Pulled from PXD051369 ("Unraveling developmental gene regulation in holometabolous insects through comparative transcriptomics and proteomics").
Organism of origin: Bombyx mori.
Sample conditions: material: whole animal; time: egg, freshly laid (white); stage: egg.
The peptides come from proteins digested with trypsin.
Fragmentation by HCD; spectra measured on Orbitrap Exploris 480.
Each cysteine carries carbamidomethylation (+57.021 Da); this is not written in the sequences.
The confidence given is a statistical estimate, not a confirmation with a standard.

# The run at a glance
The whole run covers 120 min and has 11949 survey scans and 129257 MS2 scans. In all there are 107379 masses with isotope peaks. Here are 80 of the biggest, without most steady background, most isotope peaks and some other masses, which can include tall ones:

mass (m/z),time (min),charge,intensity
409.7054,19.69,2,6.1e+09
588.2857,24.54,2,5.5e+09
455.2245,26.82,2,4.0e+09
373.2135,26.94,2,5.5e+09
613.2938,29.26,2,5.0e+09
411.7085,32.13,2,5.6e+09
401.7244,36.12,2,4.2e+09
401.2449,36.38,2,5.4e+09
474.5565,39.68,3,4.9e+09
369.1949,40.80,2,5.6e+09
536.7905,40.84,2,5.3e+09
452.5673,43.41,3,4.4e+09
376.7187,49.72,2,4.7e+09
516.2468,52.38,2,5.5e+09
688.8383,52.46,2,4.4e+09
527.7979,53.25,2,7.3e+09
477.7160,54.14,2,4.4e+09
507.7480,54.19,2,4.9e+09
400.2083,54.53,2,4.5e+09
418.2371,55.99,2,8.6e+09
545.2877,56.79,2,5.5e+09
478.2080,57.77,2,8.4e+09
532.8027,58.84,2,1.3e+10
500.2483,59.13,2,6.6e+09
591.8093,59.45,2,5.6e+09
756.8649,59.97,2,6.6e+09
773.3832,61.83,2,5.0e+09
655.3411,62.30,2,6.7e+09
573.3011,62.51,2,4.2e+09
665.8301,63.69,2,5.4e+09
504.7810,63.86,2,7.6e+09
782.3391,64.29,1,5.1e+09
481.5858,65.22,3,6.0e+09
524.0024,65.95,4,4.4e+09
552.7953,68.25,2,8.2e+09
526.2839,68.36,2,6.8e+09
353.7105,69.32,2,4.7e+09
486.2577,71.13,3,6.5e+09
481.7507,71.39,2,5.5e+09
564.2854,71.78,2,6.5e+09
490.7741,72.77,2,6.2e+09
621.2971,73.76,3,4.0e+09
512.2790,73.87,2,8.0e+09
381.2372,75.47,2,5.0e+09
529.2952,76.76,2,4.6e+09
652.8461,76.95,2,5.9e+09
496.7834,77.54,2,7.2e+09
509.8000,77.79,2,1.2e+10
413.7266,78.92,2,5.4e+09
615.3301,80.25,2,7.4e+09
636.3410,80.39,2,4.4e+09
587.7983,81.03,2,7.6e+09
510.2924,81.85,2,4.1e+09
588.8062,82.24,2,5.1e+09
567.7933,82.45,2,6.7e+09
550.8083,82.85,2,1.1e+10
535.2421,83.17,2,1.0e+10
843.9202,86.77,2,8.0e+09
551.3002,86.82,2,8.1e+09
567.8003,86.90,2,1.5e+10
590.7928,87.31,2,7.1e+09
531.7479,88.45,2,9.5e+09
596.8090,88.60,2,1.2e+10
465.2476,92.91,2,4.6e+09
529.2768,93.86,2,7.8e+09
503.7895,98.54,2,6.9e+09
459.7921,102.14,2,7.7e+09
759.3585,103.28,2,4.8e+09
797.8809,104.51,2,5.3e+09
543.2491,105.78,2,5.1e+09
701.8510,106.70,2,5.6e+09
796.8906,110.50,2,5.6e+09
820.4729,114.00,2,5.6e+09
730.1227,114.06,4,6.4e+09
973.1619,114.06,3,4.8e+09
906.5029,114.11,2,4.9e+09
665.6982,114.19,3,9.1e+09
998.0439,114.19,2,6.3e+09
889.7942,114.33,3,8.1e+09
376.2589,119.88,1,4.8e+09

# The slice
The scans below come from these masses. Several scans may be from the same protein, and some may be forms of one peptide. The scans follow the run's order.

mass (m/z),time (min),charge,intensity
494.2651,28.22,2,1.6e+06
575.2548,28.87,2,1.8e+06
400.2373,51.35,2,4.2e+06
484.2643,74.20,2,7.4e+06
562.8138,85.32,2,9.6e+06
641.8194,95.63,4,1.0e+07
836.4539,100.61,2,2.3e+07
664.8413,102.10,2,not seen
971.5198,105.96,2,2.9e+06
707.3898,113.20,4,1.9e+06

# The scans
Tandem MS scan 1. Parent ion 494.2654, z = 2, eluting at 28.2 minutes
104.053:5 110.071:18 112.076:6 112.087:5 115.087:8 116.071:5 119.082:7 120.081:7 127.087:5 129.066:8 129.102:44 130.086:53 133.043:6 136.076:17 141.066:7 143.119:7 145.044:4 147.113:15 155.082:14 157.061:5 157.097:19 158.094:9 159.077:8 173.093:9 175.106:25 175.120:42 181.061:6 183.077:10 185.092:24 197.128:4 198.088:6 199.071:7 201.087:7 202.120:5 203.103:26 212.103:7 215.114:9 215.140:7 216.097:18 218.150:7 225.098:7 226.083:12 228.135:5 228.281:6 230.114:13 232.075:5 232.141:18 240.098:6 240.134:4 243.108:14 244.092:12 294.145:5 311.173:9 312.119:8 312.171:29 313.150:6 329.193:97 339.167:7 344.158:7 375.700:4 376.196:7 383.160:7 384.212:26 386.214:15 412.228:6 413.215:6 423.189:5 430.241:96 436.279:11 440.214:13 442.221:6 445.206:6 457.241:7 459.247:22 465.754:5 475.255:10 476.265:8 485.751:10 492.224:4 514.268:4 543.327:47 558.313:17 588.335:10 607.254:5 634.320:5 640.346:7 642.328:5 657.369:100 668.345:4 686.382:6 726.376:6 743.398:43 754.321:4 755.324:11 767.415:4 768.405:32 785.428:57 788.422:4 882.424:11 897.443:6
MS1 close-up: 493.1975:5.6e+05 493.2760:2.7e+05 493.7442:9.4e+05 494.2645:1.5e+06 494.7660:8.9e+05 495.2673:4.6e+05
Fragment matches: [(112.09, "imm(R-NH3)"), (127.09, "int(PG-CO)"), (155.08, "int(PG)"), (158.09, "y1-NH3"), (175.11, "a2"), (175.12, "y1"), (185.09, "b2-H2O"), (197.13, "int(IT-H2O)"), (202.12, "int(TQ-CO)"), (203.10, "b2"), (212.10, "int(TQ-H2O)"), (215.11, "y2-NH3"), (215.14, "int(IT)"), (228.14, "int(NI)"), (230.11, "int(TQ)"), (232.14, "y2"), (243.11, "int(QN)"), (312.17, "y3-NH3"), (313.15, "b3-H2O"), (329.19, "y3"), (344.16, "int(TQN)"), (384.21, "y7-H2O++"), (412.23, "y4-H2O"), (413.22, "y4-NH3"), (430.24, "y4"), (445.21, "b4"), (457.24, "int(TQNI)"), (485.75, "parent-NH3++"), (543.33, "y5"), (640.35, "y6-NH3"), (657.37, "y6"), (767.42, "y7-H2O"), (768.41, "y7-NH3"), (785.43, "y7")]
Match: TTQNITPGR 0.99
Source protein: Heparan-alpha-glucosaminide N-acetyltransferase (A0A8R2M444)

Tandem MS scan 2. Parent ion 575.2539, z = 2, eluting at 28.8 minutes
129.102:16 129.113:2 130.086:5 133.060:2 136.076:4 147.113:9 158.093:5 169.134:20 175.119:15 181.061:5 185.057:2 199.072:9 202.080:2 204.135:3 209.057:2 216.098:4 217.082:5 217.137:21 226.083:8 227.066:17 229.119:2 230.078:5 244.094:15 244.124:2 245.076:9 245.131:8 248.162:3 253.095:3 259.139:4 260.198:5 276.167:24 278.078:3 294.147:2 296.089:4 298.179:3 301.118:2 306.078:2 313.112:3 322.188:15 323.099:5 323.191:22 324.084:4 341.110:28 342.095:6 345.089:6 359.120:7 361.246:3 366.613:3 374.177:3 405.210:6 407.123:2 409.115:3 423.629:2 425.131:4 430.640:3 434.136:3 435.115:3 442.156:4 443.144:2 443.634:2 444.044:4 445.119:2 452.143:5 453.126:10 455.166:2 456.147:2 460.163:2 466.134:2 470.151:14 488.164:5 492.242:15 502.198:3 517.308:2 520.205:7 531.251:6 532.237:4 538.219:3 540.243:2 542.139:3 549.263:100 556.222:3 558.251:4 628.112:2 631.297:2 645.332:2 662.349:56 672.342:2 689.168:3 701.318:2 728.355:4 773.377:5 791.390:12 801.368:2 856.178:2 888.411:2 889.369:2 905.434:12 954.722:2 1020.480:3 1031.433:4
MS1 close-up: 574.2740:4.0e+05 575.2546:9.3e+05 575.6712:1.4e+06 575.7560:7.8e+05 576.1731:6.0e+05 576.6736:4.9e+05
Fragment matches: [(129.11, "imm(R)"), (158.09, "y1-NH3"), (175.12, "y1"), (216.10, "int(NE-CO)"), (217.08, "a2"), (226.08, "int(NE-H2O)"), (227.07, "b2-H2O"), (230.08, "int(DN)"), (244.09, "int(NE)"), (245.08, "b2"), (259.14, "y2-NH3"), (276.17, "y2"), (341.11, "b3-H2O"), (342.10, "b3-NH3"), (359.12, "b3"), (405.21, "y3"), (470.15, "b4-H2O"), (488.16, "b4"), (492.24, "y4"), (531.25, "y5-H2O"), (532.24, "y5-NH3"), (549.26, "y5"), (662.35, "y6"), (773.38, "y7-H2O"), (791.39, "y7"), (888.41, "y8-NH3"), (905.43, "y8")]
Match: EDNELGSETR 0.99
Source protein: Heparan-alpha-glucosaminide N-acetyltransferase (A0A8R2M444)

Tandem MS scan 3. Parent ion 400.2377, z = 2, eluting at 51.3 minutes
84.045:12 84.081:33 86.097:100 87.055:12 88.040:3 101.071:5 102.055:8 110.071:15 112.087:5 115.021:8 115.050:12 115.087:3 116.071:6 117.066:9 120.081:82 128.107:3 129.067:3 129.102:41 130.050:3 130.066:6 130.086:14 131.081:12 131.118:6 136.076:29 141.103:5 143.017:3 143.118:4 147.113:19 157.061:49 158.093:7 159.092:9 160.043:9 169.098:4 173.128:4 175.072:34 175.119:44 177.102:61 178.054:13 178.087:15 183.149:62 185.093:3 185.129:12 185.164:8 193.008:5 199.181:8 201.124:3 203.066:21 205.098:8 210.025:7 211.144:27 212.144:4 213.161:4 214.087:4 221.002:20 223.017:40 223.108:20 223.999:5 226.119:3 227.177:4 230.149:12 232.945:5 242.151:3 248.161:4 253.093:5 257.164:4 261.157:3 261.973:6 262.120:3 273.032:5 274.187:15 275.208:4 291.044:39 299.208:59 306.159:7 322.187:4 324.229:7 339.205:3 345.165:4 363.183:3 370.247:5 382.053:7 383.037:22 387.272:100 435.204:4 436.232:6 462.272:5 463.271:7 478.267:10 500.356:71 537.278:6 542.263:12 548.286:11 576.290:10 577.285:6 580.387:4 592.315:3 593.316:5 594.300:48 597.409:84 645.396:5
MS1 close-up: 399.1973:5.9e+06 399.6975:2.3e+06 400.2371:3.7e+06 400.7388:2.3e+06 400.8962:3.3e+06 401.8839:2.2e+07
Fragment matches: [(86.10, "imm(L/I)"), (88.04, "imm(D)"), (112.09, "imm(R-NH3)"), (158.09, "y1-NH3"), (175.07, "a2"), (175.12, "y1"), (203.07, "b2"), (257.16, "y2-NH3"), (274.19, "y2"), (299.21, "y5++"), (324.23, "int(PII)"), (370.25, "y3-NH3"), (387.27, "y3"), (500.36, "y4"), (580.39, "y5-NH3"), (597.41, "y5")]
Match: SDPIIVR 0.98
Source protein: Heparan-alpha-glucosaminide N-acetyltransferase (A0A8R2M444)

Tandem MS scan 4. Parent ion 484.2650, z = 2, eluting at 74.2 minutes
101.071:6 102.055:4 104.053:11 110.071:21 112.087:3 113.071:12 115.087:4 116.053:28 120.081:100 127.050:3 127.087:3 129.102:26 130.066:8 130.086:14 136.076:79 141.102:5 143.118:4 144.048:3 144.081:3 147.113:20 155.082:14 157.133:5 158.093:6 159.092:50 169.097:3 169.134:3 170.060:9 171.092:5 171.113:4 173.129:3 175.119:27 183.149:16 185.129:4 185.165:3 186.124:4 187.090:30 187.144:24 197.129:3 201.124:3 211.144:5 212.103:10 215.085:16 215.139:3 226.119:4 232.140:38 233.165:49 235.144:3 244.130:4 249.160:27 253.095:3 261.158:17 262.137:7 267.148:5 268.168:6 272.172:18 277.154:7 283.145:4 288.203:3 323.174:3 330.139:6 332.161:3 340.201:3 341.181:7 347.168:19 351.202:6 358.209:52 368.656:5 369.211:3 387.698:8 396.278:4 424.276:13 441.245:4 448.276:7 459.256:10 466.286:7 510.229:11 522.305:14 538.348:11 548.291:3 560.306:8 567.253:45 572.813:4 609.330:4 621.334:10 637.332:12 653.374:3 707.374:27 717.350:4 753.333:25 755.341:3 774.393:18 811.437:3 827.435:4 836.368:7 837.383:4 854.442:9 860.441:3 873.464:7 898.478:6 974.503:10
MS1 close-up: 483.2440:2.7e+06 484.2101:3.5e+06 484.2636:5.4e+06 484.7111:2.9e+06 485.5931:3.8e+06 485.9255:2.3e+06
Fragment matches: [(120.08, "imm(F)"), (129.10, "y1-H2O"), (130.09, "y1-NH3"), (147.11, "y1"), (233.17, "a2"), (244.13, "y2-NH3"), (261.16, "b2"), (340.20, "y3-H2O"), (341.18, "y3-NH3"), (358.21, "y3"), (441.25, "y4-H2O"), (459.26, "y4"), (560.31, "y5"), (707.37, "b6"), (854.44, "y7")]
Match: LFFTTPNK 0.99
Source protein: Ubiquinone biosynthesis O-methyltransferase, mitochondrial (coq3, A0A8R1WL92)

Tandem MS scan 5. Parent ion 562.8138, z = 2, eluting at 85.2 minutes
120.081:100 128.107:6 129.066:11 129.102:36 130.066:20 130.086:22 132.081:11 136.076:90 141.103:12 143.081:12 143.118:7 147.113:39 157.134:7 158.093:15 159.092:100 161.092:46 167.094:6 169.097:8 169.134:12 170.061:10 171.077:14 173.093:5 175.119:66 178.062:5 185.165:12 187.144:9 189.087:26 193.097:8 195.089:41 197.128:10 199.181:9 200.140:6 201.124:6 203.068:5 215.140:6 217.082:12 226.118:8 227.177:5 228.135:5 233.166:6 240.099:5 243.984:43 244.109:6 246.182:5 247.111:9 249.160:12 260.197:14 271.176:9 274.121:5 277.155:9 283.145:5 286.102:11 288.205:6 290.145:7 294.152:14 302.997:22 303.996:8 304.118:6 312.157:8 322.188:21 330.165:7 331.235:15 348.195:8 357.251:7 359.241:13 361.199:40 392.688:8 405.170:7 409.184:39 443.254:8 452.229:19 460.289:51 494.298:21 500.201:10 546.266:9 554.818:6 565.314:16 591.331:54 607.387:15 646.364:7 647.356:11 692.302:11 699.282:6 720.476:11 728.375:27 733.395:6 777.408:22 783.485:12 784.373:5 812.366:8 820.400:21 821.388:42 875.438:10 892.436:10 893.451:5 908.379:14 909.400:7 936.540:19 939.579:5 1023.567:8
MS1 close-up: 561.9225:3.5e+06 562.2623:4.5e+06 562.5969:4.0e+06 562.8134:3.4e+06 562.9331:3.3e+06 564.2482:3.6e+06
Fragment matches: [(129.10, "y1-H2O"), (130.09, "y1-NH3"), (136.08, "imm(Y)"), (147.11, "y1"), (161.09, "a2"), (171.08, "b2-H2O"), (189.09, "b2"), (260.20, "y2"), (286.10, "b3-H2O"), (304.12, "b3"), (312.16, "int(DTL-H2O)"), (330.17, "int(DTL)"), (331.24, "y3"), (348.20, "int(LYA)"), (443.25, "int(DTLL)"), (494.30, "y4"), (607.39, "y5"), (936.54, "y8"), (1023.57, "y9")]
Match: TSDTLLYALK 0.99
Source protein: Heparan-alpha-glucosaminide N-acetyltransferase (A0A8R2M444)

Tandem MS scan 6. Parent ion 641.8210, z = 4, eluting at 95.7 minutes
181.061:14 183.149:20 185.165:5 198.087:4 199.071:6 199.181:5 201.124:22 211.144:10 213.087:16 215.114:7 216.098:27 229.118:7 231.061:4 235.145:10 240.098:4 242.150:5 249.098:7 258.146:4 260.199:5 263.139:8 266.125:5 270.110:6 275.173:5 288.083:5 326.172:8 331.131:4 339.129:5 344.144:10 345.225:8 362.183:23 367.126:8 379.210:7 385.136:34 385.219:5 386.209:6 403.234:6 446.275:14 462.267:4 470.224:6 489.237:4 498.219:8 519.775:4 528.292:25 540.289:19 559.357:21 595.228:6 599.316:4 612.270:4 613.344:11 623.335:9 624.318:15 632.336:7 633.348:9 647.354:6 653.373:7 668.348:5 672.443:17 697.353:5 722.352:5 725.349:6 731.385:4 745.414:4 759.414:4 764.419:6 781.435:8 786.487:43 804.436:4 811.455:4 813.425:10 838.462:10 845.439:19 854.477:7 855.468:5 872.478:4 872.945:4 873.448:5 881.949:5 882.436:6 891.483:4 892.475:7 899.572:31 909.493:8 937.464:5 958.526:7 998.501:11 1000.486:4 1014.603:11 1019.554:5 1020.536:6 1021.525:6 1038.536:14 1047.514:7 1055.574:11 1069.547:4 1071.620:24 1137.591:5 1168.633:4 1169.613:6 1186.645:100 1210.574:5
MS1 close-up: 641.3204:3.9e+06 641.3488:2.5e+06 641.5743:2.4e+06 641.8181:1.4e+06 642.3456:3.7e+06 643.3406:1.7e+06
Fragment matches: -
Match: unassigned

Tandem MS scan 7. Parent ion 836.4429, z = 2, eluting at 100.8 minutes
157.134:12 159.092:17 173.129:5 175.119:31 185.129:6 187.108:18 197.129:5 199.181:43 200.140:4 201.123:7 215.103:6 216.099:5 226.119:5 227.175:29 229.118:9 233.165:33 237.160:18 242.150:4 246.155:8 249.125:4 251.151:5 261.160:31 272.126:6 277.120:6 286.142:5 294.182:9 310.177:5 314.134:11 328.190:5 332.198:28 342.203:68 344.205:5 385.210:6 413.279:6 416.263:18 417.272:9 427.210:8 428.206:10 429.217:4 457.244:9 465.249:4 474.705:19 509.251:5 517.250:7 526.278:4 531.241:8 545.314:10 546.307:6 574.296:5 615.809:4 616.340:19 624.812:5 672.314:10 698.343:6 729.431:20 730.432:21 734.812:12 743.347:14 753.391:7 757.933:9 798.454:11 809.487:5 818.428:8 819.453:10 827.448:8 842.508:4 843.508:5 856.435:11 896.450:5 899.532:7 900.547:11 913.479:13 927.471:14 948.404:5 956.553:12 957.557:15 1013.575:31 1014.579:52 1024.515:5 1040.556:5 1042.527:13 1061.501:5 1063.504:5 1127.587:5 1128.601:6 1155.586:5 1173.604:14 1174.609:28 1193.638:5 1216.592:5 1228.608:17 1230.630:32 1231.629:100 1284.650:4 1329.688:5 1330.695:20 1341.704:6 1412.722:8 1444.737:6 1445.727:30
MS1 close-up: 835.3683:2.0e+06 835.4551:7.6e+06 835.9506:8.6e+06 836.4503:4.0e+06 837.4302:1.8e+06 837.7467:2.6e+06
Fragment matches: [(175.12, "y1"), (199.18, "a2"), (227.18, "b2"), (242.15, "int(GLA)"), (246.16, "y2"), (272.13, "int(DVG)"), (328.19, "int(LDV)"), (342.20, "b3"), (385.21, "int(LDVG)"), (416.26, "y4"), (545.31, "y5"), (615.81, "y13++"), (616.34, "y6"), (729.43, "y7"), (730.43, "y7 M+1"), (827.45, "parent-NH3++"), (842.51, "y8"), (843.51, "y8 M+1"), (899.53, "y9"), (956.55, "y10"), (957.56, "y10 M+1"), (1013.58, "y11"), (1014.58, "y11 M+1"), (1155.59, "y12-H2O"), (1173.60, "y12"), (1174.61, "y12 M+1"), (1230.63, "y13"), (1231.63, "y13 M+1"), (1329.69, "y14"), (1330.70, "y14 M+1"), (1444.74, "y15")]
Match: ILDVGCGGGILAEGLAR as its M+1 isotope 0.90
Source protein: Ubiquinone biosynthesis O-methyltransferase, mitochondrial (coq3, A0A8R1WL92)

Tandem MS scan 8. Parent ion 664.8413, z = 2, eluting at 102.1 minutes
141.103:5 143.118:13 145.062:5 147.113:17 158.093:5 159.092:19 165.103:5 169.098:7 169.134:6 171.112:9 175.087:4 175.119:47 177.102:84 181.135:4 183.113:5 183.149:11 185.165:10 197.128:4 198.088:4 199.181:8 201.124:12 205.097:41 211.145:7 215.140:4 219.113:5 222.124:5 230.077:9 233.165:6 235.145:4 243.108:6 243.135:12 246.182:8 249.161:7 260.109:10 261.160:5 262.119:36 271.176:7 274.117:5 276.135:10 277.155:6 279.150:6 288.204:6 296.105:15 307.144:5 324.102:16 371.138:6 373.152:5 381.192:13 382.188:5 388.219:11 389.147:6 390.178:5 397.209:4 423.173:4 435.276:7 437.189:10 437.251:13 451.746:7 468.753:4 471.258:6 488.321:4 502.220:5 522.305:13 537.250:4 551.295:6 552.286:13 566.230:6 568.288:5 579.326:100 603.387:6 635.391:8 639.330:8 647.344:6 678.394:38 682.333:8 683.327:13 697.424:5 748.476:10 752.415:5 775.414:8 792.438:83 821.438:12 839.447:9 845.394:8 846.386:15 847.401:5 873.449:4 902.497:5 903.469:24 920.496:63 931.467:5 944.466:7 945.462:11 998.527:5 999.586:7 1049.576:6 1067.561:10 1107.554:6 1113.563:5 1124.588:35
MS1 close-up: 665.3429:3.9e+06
Fragment matches: [(145.06, "int(GS)"), (158.09, "y1-NH3"), (175.12, "y1"), (177.10, "a2"), (205.10, "b2"), (233.17, "int(FI-CO)"), (243.11, "int(QN)"), (261.16, "int(FI)"), (262.12, "b3"), (271.18, "y2-NH3"), (276.14, "int(FQ)"), (288.20, "y2"), (390.18, "int(FQN)"), (435.28, "y3"), (451.75, "y8-H2O++"), (522.31, "y4"), (537.25, "b5"), (579.33, "y5"), (678.39, "y6"), (775.41, "y7-NH3"), (792.44, "y7"), (903.47, "y8-NH3"), (920.50, "y8"), (1067.56, "y9"), (1107.55, "y10-NH3"), (1124.59, "y10")]
Match: GFGFQNVGSFIR 0.99
Source protein: Heparan-alpha-glucosaminide N-acetyltransferase (A0A8R2M444)

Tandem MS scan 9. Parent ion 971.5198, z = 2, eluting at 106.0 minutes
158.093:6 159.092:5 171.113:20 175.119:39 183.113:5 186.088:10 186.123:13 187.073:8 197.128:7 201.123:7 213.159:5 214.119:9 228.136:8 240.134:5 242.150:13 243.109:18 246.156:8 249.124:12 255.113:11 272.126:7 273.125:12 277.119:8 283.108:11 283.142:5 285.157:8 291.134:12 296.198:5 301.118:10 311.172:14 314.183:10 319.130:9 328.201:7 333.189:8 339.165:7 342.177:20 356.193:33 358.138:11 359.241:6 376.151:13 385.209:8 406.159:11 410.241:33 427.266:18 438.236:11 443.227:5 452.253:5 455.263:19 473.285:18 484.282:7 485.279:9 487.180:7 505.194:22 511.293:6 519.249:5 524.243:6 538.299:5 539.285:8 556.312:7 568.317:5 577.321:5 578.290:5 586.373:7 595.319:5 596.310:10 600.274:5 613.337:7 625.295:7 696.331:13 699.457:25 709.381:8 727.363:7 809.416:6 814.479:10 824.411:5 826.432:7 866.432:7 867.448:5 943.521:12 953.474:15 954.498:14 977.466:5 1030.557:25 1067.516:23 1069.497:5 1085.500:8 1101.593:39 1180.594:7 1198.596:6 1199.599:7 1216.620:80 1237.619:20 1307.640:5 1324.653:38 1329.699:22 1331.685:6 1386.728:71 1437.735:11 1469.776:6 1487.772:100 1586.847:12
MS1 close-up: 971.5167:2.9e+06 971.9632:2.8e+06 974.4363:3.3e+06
Fragment matches: [(158.09, "y1-NH3"), (171.11, "b2"), (175.12, "y1"), (183.11, "int(VT-H2O)"), (186.09, "int(AN)"), (186.12, "int(NV-CO)"), (187.07, "int(DA)"), (201.12, "int(VT)"), (214.12, "int(NV)"), (228.14, "int(IN)"), (242.15, "b3"), (243.11, "int(GAN)"), (246.16, "y2"), (285.16, "int(ANV)"), (328.20, "a4"), (339.17, "b4-NH3"), (342.18, "int(GANV)"), (356.19, "b4"), (359.24, "y3"), (427.27, "a5"), (438.24, "b5-NH3"), (455.26, "b5"), (473.29, "y4"), (538.30, "b6-H2O"), (539.29, "b6-NH3"), (556.31, "b6"), (586.37, "y5"), (595.32, "b7-H2O"), (596.31, "b7-NH3"), (613.34, "b7"), (699.46, "y6"), (814.48, "y7"), (824.41, "b9-NH3"), (943.52, "y8"), (1030.56, "y9"), (1101.59, "y10"), (1198.60, "y11-H2O"), (1199.60, "y11-NH3"), (1216.62, "y11"), (1329.70, "y12"), (1386.73, "y13"), (1487.77, "y14"), (1586.85, "y15")]
Match: LGANVTGIDASEDLINLAR 0.99
Source protein: Ubiquinone biosynthesis O-methyltransferase, mitochondrial (coq3, A0A8R1WL92)

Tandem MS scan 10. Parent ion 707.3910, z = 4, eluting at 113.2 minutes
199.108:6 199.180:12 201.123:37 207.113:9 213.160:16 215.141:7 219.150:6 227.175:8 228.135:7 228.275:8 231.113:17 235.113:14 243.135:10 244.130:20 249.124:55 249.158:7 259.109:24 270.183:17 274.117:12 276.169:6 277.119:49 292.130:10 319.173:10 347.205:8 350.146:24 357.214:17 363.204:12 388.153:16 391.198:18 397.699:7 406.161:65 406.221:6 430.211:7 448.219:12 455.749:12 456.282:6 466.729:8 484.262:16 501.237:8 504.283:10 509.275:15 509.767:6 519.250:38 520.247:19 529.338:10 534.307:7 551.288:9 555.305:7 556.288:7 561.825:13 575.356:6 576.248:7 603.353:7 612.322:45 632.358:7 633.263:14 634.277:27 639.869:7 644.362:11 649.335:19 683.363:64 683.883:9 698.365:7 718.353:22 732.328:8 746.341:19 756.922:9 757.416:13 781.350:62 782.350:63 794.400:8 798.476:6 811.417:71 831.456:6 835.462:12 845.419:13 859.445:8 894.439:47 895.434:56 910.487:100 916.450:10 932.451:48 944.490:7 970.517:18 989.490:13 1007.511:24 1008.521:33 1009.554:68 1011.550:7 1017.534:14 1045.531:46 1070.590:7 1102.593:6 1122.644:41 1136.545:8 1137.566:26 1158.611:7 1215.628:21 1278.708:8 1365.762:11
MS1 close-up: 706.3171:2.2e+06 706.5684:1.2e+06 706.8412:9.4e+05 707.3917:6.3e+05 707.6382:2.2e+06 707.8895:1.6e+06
Fragment matches: [(201.12, "b2"), (244.13, "int(SGV)"), (270.18, "int(LGV)"), (274.12, "int(FSG-H2O)"), (276.17, "y2"), (292.13, "int(FSG)"), (347.21, "y3"), (350.15, "int(PHD)"), (357.21, "int(SGVL)"), (391.20, "int(GVFS)"), (397.70, "y8-NH3++"), (455.75, "y9++"), (466.73, "b9++"), (484.26, "y4"), (534.31, "b5"), (555.31, "y5"), (561.83, "y11++"), (612.32, "y6"), (632.36, "y19+++"), (633.26, "int(PHDPEG)"), (639.87, "y13++"), (649.34, "b6"), (683.36, "y7"), (756.92, "y15++"), (794.40, "y8-NH3"), (811.42, "y8"), (910.49, "y9"), (932.45, "b9"), (1009.55, "y10"), (1017.53, "a10"), (1045.53, "b10"), (1122.64, "y11"), (1158.61, "b11"), (1215.63, "b12"), (1278.71, "y13"), (1365.76, "y14")]
Match: TVVPHDPEGILGVFSGVLVVQAGAHATR 0.99
Source protein: Heparan-alpha-glucosaminide N-acetyltransferase (A0A8R2M444)

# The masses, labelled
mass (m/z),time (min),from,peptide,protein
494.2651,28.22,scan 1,TTQNITPGR,Heparan-alpha-glucosaminide N-acetyltransferase (A0A8R2M444)
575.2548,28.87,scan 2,EDNELGSETR,Heparan-alpha-glucosaminide N-acetyltransferase (A0A8R2M444)
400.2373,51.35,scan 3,SDPIIVR,Heparan-alpha-glucosaminide N-acetyltransferase (A0A8R2M444)
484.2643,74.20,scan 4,LFFTTPNK,coq3
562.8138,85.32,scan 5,TSDTLLYALK,Heparan-alpha-glucosaminide N-acetyltransferase (A0A8R2M444)
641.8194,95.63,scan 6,no label,-
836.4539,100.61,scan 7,ILDVGCGGGILAEGLAR as its M+1 isotope,coq3
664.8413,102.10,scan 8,GFGFQNVGSFIR,Heparan-alpha-glucosaminide N-acetyltransferase (A0A8R2M444)
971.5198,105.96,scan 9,LGANVTGIDASEDLINLAR,coq3
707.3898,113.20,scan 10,TVVPHDPEGILGVFSGVLVVQAGAHATR,Heparan-alpha-glucosaminide N-acetyltransferase (A0A8R2M444)

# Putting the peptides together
- Scans 1, 2, 3, 5, 8 and 10: 6 peptides of Heparan-alpha-glucosaminide N-acetyltransferase (A0A8R2M444). These scans cover residues 2-13, 58-74, 157-166, 306-314 and 402-429 of its 571 residues.
- Scans 4, 7 and 9: 3 peptides of Ubiquinone biosynthesis O-methyltransferase, mitochondrial (coq3, A0A8R1WL92). These scans cover residues 109-144 and 208-215 of its 296 residues.